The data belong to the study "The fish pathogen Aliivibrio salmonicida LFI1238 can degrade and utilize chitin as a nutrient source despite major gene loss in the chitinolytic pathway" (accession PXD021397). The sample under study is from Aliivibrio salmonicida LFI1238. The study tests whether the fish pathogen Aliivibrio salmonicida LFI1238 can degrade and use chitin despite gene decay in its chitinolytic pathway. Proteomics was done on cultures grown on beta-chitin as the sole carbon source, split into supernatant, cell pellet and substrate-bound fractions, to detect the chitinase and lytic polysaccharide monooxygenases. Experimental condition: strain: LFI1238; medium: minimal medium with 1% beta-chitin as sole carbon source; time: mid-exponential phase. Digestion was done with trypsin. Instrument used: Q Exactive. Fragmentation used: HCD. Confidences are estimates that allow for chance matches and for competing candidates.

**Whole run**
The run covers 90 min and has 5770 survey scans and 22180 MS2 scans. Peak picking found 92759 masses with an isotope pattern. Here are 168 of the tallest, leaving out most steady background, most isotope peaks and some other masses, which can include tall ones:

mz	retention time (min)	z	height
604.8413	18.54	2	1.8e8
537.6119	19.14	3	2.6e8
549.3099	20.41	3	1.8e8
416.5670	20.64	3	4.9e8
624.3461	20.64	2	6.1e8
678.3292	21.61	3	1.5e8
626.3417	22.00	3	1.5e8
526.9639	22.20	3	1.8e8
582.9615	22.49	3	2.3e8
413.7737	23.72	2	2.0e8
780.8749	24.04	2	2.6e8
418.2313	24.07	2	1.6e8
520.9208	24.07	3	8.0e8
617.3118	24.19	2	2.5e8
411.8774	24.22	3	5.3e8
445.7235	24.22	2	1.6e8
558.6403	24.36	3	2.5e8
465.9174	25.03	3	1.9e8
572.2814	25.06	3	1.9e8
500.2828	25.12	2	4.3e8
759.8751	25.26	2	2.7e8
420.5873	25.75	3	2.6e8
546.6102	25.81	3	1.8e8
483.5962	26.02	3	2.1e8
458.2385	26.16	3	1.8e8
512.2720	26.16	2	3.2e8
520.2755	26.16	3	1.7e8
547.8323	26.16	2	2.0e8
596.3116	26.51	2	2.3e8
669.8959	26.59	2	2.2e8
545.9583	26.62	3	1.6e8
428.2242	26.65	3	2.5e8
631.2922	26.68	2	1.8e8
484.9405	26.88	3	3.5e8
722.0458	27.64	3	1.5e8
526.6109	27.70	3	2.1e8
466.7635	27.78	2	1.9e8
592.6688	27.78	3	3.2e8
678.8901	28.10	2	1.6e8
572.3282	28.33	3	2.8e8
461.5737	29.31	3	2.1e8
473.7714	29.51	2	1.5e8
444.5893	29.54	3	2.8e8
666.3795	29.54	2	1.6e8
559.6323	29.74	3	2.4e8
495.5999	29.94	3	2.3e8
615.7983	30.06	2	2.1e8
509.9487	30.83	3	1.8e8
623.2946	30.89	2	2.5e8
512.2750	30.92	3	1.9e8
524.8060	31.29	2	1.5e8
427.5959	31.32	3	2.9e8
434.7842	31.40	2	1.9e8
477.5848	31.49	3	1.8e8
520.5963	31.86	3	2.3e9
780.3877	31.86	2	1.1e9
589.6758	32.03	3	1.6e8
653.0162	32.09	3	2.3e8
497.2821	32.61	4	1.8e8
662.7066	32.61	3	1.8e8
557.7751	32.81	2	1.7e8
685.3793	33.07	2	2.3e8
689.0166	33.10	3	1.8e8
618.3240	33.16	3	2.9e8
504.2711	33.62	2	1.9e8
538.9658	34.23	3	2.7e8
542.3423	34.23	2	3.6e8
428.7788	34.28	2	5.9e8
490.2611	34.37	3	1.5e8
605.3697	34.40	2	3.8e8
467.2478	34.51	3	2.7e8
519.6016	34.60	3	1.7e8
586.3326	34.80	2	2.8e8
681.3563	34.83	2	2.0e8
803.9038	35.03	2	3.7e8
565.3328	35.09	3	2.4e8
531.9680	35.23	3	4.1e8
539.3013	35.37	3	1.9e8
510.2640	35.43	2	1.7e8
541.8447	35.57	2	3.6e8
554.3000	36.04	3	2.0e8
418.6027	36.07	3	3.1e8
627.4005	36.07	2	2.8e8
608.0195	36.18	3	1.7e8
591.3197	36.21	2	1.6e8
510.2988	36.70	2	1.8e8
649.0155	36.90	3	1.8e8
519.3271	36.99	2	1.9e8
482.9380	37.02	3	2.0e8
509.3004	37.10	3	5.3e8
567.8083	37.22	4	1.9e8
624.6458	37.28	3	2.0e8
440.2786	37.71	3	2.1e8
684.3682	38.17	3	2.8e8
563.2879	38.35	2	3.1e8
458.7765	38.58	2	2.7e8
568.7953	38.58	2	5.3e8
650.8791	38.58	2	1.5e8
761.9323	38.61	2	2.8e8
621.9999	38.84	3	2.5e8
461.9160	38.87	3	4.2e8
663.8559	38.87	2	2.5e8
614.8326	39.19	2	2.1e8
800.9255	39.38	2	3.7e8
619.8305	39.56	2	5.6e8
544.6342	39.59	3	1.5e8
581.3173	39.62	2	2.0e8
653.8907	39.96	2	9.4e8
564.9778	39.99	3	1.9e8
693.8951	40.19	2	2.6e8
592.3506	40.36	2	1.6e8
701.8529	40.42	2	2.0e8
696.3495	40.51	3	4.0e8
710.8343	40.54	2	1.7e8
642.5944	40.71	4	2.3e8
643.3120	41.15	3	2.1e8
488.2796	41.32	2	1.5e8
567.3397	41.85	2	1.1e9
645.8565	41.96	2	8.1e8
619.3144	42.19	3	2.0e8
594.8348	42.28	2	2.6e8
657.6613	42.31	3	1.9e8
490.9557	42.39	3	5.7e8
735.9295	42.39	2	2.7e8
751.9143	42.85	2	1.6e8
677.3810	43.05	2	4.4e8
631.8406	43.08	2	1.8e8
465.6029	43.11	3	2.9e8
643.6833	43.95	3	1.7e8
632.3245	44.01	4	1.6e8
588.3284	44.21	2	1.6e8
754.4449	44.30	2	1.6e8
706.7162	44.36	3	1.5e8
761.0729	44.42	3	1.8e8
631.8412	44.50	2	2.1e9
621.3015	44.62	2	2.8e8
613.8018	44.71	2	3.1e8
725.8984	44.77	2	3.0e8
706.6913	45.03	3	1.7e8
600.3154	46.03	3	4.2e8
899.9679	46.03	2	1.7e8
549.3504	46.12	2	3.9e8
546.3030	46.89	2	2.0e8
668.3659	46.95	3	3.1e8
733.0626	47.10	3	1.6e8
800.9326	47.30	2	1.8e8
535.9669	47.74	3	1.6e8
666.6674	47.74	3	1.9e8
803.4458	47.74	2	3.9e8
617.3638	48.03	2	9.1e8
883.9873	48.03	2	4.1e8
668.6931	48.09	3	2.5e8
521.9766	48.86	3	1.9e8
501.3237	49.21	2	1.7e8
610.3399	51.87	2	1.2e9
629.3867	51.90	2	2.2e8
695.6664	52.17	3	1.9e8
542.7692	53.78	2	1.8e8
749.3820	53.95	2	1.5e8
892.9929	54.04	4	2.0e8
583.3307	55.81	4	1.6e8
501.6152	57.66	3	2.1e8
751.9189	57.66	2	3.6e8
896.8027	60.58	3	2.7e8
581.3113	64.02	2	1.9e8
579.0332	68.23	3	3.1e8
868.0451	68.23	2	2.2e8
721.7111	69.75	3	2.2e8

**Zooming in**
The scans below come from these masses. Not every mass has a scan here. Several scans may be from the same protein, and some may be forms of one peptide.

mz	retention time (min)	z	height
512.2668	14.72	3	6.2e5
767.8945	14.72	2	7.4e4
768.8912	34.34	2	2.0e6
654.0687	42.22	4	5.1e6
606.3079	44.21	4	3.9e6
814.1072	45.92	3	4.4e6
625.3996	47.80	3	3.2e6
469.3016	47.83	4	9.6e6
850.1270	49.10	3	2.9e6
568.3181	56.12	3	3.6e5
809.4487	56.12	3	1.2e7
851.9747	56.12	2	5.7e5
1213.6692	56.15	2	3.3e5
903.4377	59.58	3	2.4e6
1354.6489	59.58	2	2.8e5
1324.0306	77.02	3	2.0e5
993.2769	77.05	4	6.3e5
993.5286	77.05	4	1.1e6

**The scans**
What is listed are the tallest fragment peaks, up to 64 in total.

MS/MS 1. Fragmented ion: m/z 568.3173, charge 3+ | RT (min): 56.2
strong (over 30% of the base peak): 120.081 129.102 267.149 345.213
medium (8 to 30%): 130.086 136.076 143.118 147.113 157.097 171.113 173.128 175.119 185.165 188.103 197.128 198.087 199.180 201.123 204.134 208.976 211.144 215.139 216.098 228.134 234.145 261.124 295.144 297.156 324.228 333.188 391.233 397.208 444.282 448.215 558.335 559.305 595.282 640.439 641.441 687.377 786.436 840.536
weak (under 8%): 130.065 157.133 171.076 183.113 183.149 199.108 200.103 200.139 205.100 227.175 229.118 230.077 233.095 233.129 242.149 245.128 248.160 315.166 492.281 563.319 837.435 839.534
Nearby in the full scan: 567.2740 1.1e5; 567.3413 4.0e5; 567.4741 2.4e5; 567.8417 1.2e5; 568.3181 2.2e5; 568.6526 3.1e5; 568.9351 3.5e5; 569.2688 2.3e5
Peak assignments: 120.08 (imm. F), 345.21 (y3), 129.10 (y1-H2O), 147.11 (y1), 130.09 (y1-NH3), 216.10 (b2), 444.28 (y4), 786.44 (y7), 297.16 (b3-H2O), 559.31 (y5), 188.10 (a2), 198.09 (b2-H2O), 248.16 (y2), 315.17 (b3)
Leading candidate: NTVFTLLQNLDVPTK (99%)
Source protein: X-Pro dipeptidyl-peptidase (VSAL_I1253, B6EJZ1)

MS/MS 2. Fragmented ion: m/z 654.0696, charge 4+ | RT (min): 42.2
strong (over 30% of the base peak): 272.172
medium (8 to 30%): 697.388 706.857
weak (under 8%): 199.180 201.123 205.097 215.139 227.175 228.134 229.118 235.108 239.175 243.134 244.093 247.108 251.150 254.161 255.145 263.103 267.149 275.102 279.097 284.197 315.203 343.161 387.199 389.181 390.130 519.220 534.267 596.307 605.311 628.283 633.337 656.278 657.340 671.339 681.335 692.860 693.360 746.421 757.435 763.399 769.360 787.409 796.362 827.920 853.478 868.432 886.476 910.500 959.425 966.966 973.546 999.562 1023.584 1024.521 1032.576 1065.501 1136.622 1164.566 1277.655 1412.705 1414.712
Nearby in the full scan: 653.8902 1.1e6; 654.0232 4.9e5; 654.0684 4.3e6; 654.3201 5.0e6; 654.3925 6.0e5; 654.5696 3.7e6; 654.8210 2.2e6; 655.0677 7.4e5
Peak assignments: 272.17 (y2), 706.86 (b13++), 827.92 (b15++), 681.34 (y5), 763.40 (b14++), 796.36 (y6), 235.11 (internal YA), 255.15 (y2-NH3), 671.34 (b12++), 534.27 (y4), 966.97 (b17++), 656.28 (b6), 769.36 (b7), 279.10 (internal YD), 205.10 (b2), 215.14 (internal IE-CO), 254.16 (y2-H2O), 959.43 (y7), 243.13 (internal IE), 628.28 (y10-NH3++), 868.43 (b8), 263.10 (internal DF), 387.20 (y3), 389.18 (internal PGYA), 519.22 (b5), 244.09 (internal EN), 1412.71 (b13), 251.15 (internal HI)
Leading candidate: GFENAHIVRPGYAIEYDFFDPR (99%)
Source protein: tRNA uridine 5-carboxymethylaminomethyl modification enzyme MnmG (mnmG, B6EHU8)

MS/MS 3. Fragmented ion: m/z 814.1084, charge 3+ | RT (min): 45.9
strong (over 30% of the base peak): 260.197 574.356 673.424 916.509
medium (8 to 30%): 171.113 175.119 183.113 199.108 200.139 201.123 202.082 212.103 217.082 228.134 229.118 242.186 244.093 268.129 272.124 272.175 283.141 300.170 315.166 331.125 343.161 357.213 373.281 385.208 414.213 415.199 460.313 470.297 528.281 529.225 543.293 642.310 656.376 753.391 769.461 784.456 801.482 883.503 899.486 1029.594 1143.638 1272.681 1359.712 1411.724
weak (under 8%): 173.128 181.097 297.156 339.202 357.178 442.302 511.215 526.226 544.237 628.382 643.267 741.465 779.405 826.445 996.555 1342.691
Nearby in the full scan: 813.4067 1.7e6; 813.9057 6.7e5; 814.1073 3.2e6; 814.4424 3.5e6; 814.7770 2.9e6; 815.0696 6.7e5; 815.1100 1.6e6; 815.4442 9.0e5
Peak assignments: 916.51 (y8), 574.36 (y5), 673.42 (y6), 260.20 (y2), 200.14 (internal IN-CO), 801.48 (y7), 883.50 (b7), 769.46 (b6), 357.21 (b3), 656.38 (b5), 244.09 (internal EN), 242.19 (b2), 415.20 (internal DIW), 1029.59 (y9), 470.30 (b4), 1143.64 (y10), 272.18 (internal IW-CO), 460.31 (y4), 171.11 (internal PT-CO), 1359.71 (y12), 228.13 (internal IN), 529.23 (internal PTSEN), 300.17 (internal IW), 784.46 (y7-NH3), 201.12 (internal SI), 199.11 (internal PT), 212.10 (internal NP), 315.17 (internal NSI), 343.16 (internal NID), 331.13 (internal SEN), 528.28 (internal DIWI), 217.08 (internal SE), 202.08 (internal NS), 642.31 (internal PTSENI), 1411.72 (b12), 229.12 (internal DI), 414.21 (internal WIN), 373.28 (y3), 183.11 (internal SI-H2O), 1272.68 (y11), 543.29 (internal KDIW), 899.49 (y8-NH3), 442.30 (y4-H2O), 357.18 (internal ENI), 339.20 (b3-H2O), 173.13 (internal SI-CO), 628.38 (a5), 741.47 (a6), 297.16 (internal NSI-H2O), 181.10 (internal PT-H2O), 779.41 (y14++), 1342.69 (y12-NH3)
Leading candidate: LKDIWINPTSENIDQVNSILK (99%)
Source protein: tRNA uridine 5-carboxymethylaminomethyl modification enzyme MnmG (mnmG, B6EHU8)

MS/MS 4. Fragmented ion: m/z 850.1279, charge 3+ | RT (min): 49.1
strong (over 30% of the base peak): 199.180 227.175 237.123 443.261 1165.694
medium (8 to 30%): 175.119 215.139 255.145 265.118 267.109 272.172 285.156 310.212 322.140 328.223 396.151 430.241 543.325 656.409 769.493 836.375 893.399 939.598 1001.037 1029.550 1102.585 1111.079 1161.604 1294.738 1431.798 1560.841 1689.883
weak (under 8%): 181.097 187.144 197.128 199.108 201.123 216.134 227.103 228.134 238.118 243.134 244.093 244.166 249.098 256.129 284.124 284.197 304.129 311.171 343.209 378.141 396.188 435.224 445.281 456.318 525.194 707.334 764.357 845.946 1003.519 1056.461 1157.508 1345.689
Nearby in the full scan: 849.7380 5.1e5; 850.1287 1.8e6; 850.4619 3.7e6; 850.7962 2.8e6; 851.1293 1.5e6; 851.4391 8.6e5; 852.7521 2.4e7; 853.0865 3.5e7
Peak assignments: none
Leading candidate: no reliable match

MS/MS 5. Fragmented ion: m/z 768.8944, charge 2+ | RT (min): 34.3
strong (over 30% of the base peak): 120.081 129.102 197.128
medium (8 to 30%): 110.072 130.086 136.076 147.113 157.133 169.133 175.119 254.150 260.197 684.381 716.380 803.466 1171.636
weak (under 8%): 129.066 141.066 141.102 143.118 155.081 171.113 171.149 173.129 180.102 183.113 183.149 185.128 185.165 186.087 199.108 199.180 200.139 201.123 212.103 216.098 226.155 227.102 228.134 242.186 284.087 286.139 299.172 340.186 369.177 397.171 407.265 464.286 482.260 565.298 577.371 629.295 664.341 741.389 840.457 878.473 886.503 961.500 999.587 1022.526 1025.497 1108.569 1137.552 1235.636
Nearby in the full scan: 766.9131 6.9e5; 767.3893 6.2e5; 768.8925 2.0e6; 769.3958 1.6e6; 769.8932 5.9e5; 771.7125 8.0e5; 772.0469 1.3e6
Peak assignments: 120.08 (imm. F), 157.13 (a2), 175.12 (y1), 185.13 (b2), 1022.53 (y9), 664.34 (y5), 1137.55 (y10), 878.47 (y7), 299.17 (b3)
Leading candidate: ALNTDGSTLFNVER (65%)
Source protein: Exported nuclease (VSAL_I1364, B6EKG4), if the peptide is right

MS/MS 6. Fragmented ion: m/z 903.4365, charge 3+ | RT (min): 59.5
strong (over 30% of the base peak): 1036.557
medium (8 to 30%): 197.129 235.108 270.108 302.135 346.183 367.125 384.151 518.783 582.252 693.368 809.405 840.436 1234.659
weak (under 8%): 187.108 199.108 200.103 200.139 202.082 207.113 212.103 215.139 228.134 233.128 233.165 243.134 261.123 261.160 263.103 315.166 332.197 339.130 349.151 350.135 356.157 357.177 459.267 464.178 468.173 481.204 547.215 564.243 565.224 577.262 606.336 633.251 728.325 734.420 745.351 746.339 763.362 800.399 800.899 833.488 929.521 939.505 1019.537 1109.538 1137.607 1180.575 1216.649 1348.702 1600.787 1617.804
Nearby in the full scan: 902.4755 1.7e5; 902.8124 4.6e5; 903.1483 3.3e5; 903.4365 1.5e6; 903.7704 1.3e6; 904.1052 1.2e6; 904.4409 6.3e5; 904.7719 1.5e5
Peak assignments: 1036.56 (y9), 840.44 (y7), 384.15 (internal PGDN), 1234.66 (y11), 302.14 (b3), 693.37 (y6), 809.41 (y15++), 270.11 (internal PGD), 197.13 (internal PV), 235.11 (internal FS), 346.18 (y3), 582.25 (internal PGDNPT), 518.78 (y9++), 459.27 (y4), 1137.61 (y10), 800.90 (y15-H2O++ 13C), 187.11 (b2), 939.51 (y8), 228.13 (internal NL), 606.34 (y5), 763.36 (b7), 1216.65 (y11-H2O), 800.40 (y15-H2O++), 261.16 (internal FL), 233.17 (internal FL-CO), 199.11 (internal PT), 745.35 (b7-H2O), 1617.80 (y15), 263.10 (internal DF), 1348.70 (y12), 464.18 (internal DFSN), 200.14 (internal NL-CO), 212.10 (internal NP), 243.13 (internal LE), 350.14 (internal DFS), 1019.54 (y9-NH3), 746.34 (b7-NH3), 481.20 (internal PGDNP), 315.17 (internal SNL), 200.10 (internal AQ), 357.18 (internal NLE), 207.11 (internal FS-CO), 1600.79 (y15-NH3), 202.08 (internal SN), 349.15 (internal FSN), 215.14 (internal LE-CO), 633.25 (b6-NH3)
Leading candidate: SVDFSNLEAQPGDNPTPVFSFLGNR (99%)
Source protein: tRNA uridine 5-carboxymethylaminomethyl modification enzyme MnmG (mnmG, B6EHU8)

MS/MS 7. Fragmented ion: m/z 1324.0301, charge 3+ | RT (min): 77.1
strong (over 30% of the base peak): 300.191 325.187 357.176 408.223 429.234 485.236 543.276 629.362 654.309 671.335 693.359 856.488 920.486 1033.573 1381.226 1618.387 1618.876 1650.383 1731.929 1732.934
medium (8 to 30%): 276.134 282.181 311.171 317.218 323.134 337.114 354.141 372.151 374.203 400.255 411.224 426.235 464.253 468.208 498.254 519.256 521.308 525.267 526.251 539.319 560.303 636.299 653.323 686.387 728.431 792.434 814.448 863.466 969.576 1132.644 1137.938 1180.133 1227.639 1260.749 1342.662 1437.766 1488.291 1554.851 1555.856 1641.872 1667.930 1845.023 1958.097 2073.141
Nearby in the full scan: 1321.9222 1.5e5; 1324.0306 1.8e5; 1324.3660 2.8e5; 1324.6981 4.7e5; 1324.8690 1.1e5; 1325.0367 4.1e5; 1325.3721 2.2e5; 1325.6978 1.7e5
Peak assignments: 1618.88 (y30-CH4SO++ 13C), 671.34 (b6), 920.49 (y9), 1650.38 (y30++), 300.19 (b3), 357.18 (internal LEN), 1033.57 (y10), 429.23 (b4), 654.31 (b6-NH3), 325.19 (internal PNL), 856.49 (y9-CH4SO), 693.36 (y6), 1732.93 (y16 13C), 485.24 (internal LENQ), 543.28 (b5), 1731.93 (y16), 1381.23 (y25++), 1618.39 (y30-CH4SO++), 629.36 (y6-CH4SO), 426.24 (internal PNLT), 969.58 (y10-CH4SO), 1667.93 (y16-CH4SO), 372.15 (internal ENQ), 354.14 (internal ENQ-H2O), 282.18 (b3-H2O), 1488.29 (y27++), 1437.77 (y26++), 1132.64 (y11), 526.25 (b5-NH3), 525.27 (b5-H2O), 653.32 (b6-H2O), 464.25 (y4), 411.22 (b4-H2O), 539.32 (internal PNLTL), 2073.14 (y19), 1958.10 (y18), 276.13 (internal FQ), 1555.86 (y15-CH4SO 13C), 863.47 (y8), 400.26 (y4-CH4SO), 728.43 (y7-CH4SO), 686.39 (internal PNLTLF), 1845.02 (y17), 1554.85 (y15-CH4SO), 1641.87 (y30-NH3++), 792.43 (y7), 317.22 (y3)
Leading candidate: SVLENQPNLTLFQQAVDDLIIENDKVIGAVTQM(ox)GLK (99%)
Source protein: tRNA uridine 5-carboxymethylaminomethyl modification enzyme MnmG (mnmG, B6EHU8)

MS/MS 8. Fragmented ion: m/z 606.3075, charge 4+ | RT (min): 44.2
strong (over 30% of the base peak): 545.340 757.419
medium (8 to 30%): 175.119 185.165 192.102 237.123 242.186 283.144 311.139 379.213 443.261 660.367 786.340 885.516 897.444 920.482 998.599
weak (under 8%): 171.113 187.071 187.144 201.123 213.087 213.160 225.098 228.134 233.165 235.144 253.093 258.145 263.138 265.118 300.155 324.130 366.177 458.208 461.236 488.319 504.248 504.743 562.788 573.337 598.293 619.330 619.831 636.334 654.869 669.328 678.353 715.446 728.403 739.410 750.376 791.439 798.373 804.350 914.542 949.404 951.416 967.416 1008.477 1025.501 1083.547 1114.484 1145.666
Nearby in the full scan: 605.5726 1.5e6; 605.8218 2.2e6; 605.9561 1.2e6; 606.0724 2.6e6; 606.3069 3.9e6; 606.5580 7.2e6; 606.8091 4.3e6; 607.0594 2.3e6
Peak assignments: 757.42 (y7), 545.34 (y5), 283.14 (internal YF-CO), 311.14 (internal YF), 237.12 (a2), 885.52 (y8), 443.26 (y8++), 175.12 (y1), 242.19 (internal LK), 998.60 (y9), 379.21 (y7++), 660.37 (y6), 786.34 (b7-H2O), 1114.48 (b9), 265.12 (b2), 253.09 (internal DH), 654.87 (y11++), 573.34 (y10++), 804.35 (b7), 225.10 (internal HS), 967.42 (b8), 949.40 (b8-H2O), 1145.67 (y10), 458.21 (internal FYF), 201.12 (internal SL), 258.15 (internal GSL), 366.18 (internal IDH), 213.09 (internal PD), 739.41 (y7-H2O), 728.40 (y12++), 488.32 (y4)
Leading candidate: YTIDHSSYFYFLKPDGSLIR (99%)
Source protein: Membrane protein (VSAL_II0796, B6ES65)
Likely interfering peptide: AVALHADLEYVLVQVEAHGEQK/4 at m/z 605.57, with 171.11 (b2), 461.24 (y4), 598.29 (y5), 669.33 (y6), 678.35 (b7), 791.44 (b8), 798.37 (y7), 897.44 (y8), 920.48 (b9), 1025.50 (y9), 1083.55 (b10)

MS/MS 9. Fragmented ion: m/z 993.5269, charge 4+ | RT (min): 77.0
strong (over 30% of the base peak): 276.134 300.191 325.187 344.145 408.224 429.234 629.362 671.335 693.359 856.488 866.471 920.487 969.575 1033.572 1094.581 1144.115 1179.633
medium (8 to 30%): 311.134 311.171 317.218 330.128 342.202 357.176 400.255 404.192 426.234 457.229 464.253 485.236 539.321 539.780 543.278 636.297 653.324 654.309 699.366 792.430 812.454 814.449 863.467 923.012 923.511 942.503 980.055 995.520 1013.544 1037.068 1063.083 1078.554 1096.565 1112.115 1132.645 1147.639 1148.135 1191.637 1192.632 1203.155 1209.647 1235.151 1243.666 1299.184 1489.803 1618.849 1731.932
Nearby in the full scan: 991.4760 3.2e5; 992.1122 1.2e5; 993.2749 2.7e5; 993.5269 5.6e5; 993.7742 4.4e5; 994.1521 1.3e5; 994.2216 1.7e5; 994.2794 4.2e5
Peak assignments: 920.49 (y9), 671.34 (b6), 693.36 (y6), 1033.57 (y10), 856.49 (y9-CH4SO), 276.13 (internal FQ), 1179.63 (y22++), 1144.12 (y21++), 1094.58 (y20++), 866.47 (y16++), 300.19 (b3), 325.19 (internal PNL), 429.23 (b4), 969.58 (y10-CH4SO), 344.15 (internal DDL), 629.36 (y6-CH4SO), 1235.15 (y23-NH3++), 1148.14 (y22-CH4SO++ 13C), 357.18 (internal LEN), 654.31 (b6-NH3), 1132.65 (y11), 1078.55 (b10-H2O), 792.43 (y7), 457.23 (internal DDLI), 485.24 (internal LENQ), 923.51 (y17++ 13C), 543.28 (b5), 1618.85 (y15), 317.22 (y3), 1731.93 (y16), 1112.12 (y21-CH4SO++), 1096.57 (b10), 1209.65 (b11), 653.32 (b6-H2O), 1299.18 (y24-NH3++), 426.23 (internal PNLT), 464.25 (y4), 995.52 (b9), 1243.67 (y23++), 404.19 (internal FQQ), 1489.80 (y14), 1192.63 (b11-NH3), 1147.64 (y22-CH4SO++), 400.26 (y4-CH4SO), 1191.64 (b11-H2O), 1037.07 (y19++), 923.01 (y17++), 539.32 (internal PNLTL), 330.13 (internal VDD), 863.47 (y8), 342.20 (internal VLE)
Leading candidate: SVLENQPNLTLFQQAVDDLIIENDKVIGAVTQM(ox)GLK selected as M+1 (98%)
Source protein: tRNA uridine 5-carboxymethylaminomethyl modification enzyme MnmG (mnmG, B6EHU8)

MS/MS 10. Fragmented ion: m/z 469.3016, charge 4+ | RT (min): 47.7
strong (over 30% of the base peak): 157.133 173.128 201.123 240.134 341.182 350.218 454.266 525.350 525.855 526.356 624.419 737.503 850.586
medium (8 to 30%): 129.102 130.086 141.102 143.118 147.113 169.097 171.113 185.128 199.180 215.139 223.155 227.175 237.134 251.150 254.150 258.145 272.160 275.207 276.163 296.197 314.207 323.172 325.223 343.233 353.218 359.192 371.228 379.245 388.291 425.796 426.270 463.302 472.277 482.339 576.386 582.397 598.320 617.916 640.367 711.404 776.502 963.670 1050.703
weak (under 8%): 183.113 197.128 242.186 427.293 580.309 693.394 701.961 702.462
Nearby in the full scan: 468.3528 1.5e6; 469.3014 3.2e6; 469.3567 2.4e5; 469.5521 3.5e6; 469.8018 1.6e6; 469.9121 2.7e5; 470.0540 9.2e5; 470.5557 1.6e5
Peak assignments: 173.13 (a2), 201.12 (b2), 240.13 (b3-H2O), 850.59 (y7), 737.50 (y6), 341.18 (internal TPAA), 624.42 (y5), 526.36 (y9++ 13C), 525.86 (y9++), 454.27 (b5-H2O), 525.35 (y4), 157.13 (internal AI-CO), 350.22 (internal LVH), 169.10 (internal PA), 251.15 (internal HL), 314.21 (internal ISI), 1050.70 (y9), 463.30 (internal LLVH), 258.15 (b3), 129.10 (y1-H2O), 359.19 (internal SGIT), 425.80 (y7++), 472.28 (b5), 147.11 (y1), 143.12 (internal GI-CO), 272.16 (internal GIT), 275.21 (y2), 199.18 (internal IL-CO), 343.23 (a4), 388.29 (y3), 640.37 (b7), 353.22 (b4-H2O), 254.15 (internal GIT-H2O), 130.09 (y1-NH3), 141.10 (internal PA-CO), 296.20 (internal ISI-H2O), 227.18 (internal IL), 185.13 (internal AI), 237.13 (internal VH), 482.34 (y8++), 711.40 (b8), 379.25 (internal HLK), 215.14 (internal IT), 171.11 (internal GI), 617.92 (y11++), 223.16 (internal HL-CO), 371.23 (b4), 963.67 (y8), 582.40 (y10++), 702.46 (y13++ 13C), 693.39 (b8-H2O), 427.29 (internal ISIL), 701.96 (y13++), 242.19 (internal LK), 197.13 (internal IT-H2O), 183.11 (b2-H2O)
Leading candidate: ISGITPAAISILLVHLKK (99%)
Source protein: tRNA uridine 5-carboxymethylaminomethyl modification enzyme MnmG (mnmG, B6EHU8)

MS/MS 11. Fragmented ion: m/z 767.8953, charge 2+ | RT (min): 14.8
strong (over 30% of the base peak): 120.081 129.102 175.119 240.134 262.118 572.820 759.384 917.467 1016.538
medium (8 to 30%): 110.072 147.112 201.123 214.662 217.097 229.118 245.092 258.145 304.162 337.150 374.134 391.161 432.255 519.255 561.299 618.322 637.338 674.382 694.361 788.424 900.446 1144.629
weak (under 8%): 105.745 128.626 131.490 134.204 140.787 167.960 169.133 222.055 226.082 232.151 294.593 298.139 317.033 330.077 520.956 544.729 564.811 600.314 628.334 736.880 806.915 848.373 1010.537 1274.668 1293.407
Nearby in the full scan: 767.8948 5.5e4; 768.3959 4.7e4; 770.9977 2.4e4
Peak assignments: 262.12 (b2), 1016.54 (y8), 917.47 (y7), 120.08 (imm. F), 240.13 (internal EK-H2O), 175.12 (y1), 572.82 (y9++), 759.38 (p-NH3++), 788.42 (y6), 391.16 (b3), 432.26 (y3), 245.09 (b2-NH3), 201.12 (internal VE-CO), 1144.63 (y9), 304.16 (y2), 694.36 (y11++), 637.34 (y10++), 674.38 (y5), 258.15 (internal EK), 561.30 (y4), 374.13 (b3-NH3), 519.26 (b4), 229.12 (internal VE), 618.32 (b5), 900.45 (y7-NH3), 600.31 (b5-H2O), 628.33 (y10-H2O++)
Leading candidate: FNEKVENIEKER (99%)
Source protein: tRNA uridine 5-carboxymethylaminomethyl modification enzyme MnmG (mnmG, B6EHU8)

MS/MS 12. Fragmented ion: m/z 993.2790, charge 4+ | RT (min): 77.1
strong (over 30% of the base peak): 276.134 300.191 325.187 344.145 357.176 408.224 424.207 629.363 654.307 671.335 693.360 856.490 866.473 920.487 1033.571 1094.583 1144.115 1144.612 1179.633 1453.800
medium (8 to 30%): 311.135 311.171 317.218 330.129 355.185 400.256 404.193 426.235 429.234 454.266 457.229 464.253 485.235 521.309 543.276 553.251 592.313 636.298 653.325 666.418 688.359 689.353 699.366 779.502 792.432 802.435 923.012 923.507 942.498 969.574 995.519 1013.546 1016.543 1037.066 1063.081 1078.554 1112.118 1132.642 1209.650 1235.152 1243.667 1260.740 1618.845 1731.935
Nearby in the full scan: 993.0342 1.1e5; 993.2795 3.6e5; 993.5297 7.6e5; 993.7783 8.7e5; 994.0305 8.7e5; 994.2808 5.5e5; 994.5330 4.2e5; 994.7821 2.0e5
The same neutral mass as scan 7, at another charge and at about the same time. Recurring here: that scan's y3, y4, y6, y7, y9, y10, y11 and y16.
Peak assignments: 920.49 (y9), 671.34 (b6), 1144.61 (y21++ 13C), 693.36 (y6), 1033.57 (y10), 276.13 (internal FQ), 856.49 (y9-CH4SO), 1179.63 (y22++), 1094.58 (y20++), 325.19 (internal PNL), 1144.12 (y21++), 300.19 (b3), 866.47 (y16++), 629.36 (y6-CH4SO), 357.18 (internal LEN), 654.31 (b6-NH3), 344.15 (internal DDL), 429.23 (b4), 969.57 (y10-CH4SO), 1235.15 (y23-NH3++), 457.23 (internal DDLI), 792.43 (y7), 923.51 (y17++ 13C), 330.13 (internal VDD), 317.22 (y3), 464.25 (y4), 426.24 (internal PNLT), 404.19 (internal FQQ), 1078.55 (b10-H2O), 543.28 (b5), 995.52 (b9), 1132.64 (y11), 1209.65 (b11), 485.24 (internal LENQ), 1016.54 (y10-NH3), 1618.85 (y15), 1112.12 (y21-CH4SO++), 1037.07 (y19++), 1243.67 (y23++), 653.33 (b6-H2O), 592.31 (y5), 1260.74 (y12), 400.26 (y4-CH4SO), 1731.94 (y16), 923.01 (y17++)
Leading candidate: SVLENQPNLTLFQQAVDDLIIENDKVIGAVTQM(ox)GLK (99%)
Source protein: tRNA uridine 5-carboxymethylaminomethyl modification enzyme MnmG (mnmG, B6EHU8)

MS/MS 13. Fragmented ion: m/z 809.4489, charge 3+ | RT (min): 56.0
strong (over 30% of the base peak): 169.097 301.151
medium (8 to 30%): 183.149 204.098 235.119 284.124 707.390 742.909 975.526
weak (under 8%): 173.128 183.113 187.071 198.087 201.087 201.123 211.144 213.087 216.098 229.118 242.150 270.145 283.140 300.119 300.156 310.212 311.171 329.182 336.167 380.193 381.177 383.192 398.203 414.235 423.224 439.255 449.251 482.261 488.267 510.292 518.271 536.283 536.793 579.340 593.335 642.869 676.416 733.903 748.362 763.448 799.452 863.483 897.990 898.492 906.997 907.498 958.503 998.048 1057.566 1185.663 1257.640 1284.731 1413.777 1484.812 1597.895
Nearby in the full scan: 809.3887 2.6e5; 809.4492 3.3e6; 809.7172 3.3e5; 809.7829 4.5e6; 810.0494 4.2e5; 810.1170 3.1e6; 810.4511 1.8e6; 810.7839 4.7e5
Peak assignments: 301.15 (y3), 169.10 (internal PA), 204.10 (y2), 742.91 (b14++), 284.12 (y3-NH3), 975.53 (b9), 235.12 (internal PH), 707.39 (b13++), 211.14 (b2-NH3), 593.34 (b11++), 799.45 (b15++), 642.87 (b12++), 1185.66 (b11), 414.24 (y4), 300.16 (internal VEA), 187.07 (y2-NH3), 311.17 (internal IQS-H2O), 536.79 (b10++), 242.15 (internal IQ), 229.12 (internal VE), 201.12 (internal IS), 510.29 (internal PIVEA), 1484.81 (b14), 898.49 (b17-NH3++), 216.10 (internal QS), 198.09 (internal QS-H2O), 213.09 (internal PD), 958.50 (b9-NH3), 536.28 (internal PHTIS), 998.05 (b19-H2O++), 1284.73 (b12), 676.42 (b6), 907.50 (b17++ 13C), 310.21 (internal PIV), 439.26 (internal PIVE), 1597.90 (b15), 329.18 (internal IQS), 449.25 (internal PHTI), 173.13 (internal IS-CO), 863.48 (b16++), 897.99 (b17-H2O++), 283.14 (y3-H2O), 183.11 (internal IS-H2O), 336.17 (internal PHT), 300.12 (internal SPD), 763.45 (b7), 733.90 (b14-H2O++), 488.27 (b9++), 907.00 (b17++), 201.09 (internal EA), 1413.78 (b13), 423.22 (internal PDPI)
Leading candidate: KVPHTISPDPIVEAIQSLSLPAN (99%)
Source protein: Membrane protein (VSAL_II0796, B6ES65)

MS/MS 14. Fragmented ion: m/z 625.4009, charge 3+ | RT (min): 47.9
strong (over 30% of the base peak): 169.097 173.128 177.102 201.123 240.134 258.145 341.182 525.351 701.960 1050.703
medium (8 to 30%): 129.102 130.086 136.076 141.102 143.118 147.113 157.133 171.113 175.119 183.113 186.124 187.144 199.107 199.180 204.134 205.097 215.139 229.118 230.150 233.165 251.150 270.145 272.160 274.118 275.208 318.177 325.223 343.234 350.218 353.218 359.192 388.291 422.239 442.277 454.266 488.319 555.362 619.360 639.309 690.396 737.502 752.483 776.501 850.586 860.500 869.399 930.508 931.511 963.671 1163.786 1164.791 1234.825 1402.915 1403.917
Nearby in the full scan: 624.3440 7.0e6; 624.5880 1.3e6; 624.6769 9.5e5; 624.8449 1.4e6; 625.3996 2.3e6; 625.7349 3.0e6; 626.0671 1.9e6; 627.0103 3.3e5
The same neutral mass as scan 10, in a different charge state and at about the same time. Shared peaks include scan 10's y2, y3, y4, y6, y7, y8, y9 and y13++.
Peak assignments: 173.13 (a2), 240.13 (b3-H2O), 201.12 (b2), 1050.70 (y9), 341.18 (internal TPAA), 701.96 (y13++), 258.15 (b3), 525.35 (y4), 169.10 (internal PA), 129.10 (y1-H2O), 143.12 (internal GI-CO), 1403.92 (y13 13C), 1402.92 (y13), 171.11 (internal GI), 850.59 (y7), 353.22 (b4-H2O), 359.19 (internal SGIT), 1164.79 (y10 13C), 215.14 (internal IT), 1163.79 (y10), 183.11 (b2-H2O), 272.16 (internal GIT), 251.15 (internal HL), 270.15 (internal TPA), 147.11 (y1), 737.50 (y6), 1234.83 (y11), 141.10 (internal PA-CO), 350.22 (internal LVH), 963.67 (y8), 752.48 (y14++), 275.21 (y2), 388.29 (y3), 454.27 (b5-H2O), 187.14 (internal IT-CO), 130.09 (y1-NH3), 230.15 (a3), 199.11 (internal TP)
Leading candidate: ISGITPAAISILLVHLKK (99%)
Source protein: tRNA uridine 5-carboxymethylaminomethyl modification enzyme MnmG (mnmG, B6EHU8)

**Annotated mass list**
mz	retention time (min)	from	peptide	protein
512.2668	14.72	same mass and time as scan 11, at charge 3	FNEKVENIEKER	mnmG
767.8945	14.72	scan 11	FNEKVENIEKER	mnmG
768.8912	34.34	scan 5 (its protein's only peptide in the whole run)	ALNTDGSTLFNVER (uncertain)	Exported nuclease (B6EKG4), if the peptide is right (rests on one peptide)
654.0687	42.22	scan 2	GFENAHIVRPGYAIEYDFFDPR	mnmG
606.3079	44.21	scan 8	YTIDHSSYFYFLKPDGSLIR	Membrane protein (B6ES65)
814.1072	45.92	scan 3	LKDIWINPTSENIDQVNSILK	mnmG
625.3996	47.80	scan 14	ISGITPAAISILLVHLKK	mnmG
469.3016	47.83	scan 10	ISGITPAAISILLVHLKK	mnmG
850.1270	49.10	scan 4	not assigned	-
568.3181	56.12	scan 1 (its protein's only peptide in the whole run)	NTVFTLLQNLDVPTK	X-Pro dipeptidyl-peptidase (B6EJZ1) (rests on one peptide)
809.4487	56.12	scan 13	KVPHTISPDPIVEAIQSLSLPAN	Membrane protein (B6ES65)
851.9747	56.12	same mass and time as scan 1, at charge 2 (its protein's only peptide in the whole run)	NTVFTLLQNLDVPTK	X-Pro dipeptidyl-peptidase (B6EJZ1) (rests on one peptide)
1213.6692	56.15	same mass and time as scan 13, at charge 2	KVPHTISPDPIVEAIQSLSLPAN	Membrane protein (B6ES65)
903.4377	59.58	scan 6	SVDFSNLEAQPGDNPTPVFSFLGNR	mnmG
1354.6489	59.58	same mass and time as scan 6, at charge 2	SVDFSNLEAQPGDNPTPVFSFLGNR	mnmG
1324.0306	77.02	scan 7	SVLENQPNLTLFQQAVDDLIIENDKVIGAVTQM(ox)GLK	mnmG
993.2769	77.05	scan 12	SVLENQPNLTLFQQAVDDLIIENDKVIGAVTQM(ox)GLK	mnmG
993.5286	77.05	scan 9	SVLENQPNLTLFQQAVDDLIIENDKVIGAVTQM(ox)GLK selected as M+1	mnmG

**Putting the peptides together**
- Scans 2, 3, 6, 7, 9, 10, 11, 12 and 14: 6 peptides of tRNA uridine 5-carboxymethylaminomethyl modification enzyme MnmG (mnmG, B6EHU8). These scans cover residues 110-145, 209-233, 330-351, 466-477, 480-500 and 604-621 of its 629 residues.
- Scans 8 and 13: 2 peptides of Membrane protein (VSAL_II0796, B6ES65). These scans cover residues 146-188 of its 188 residues.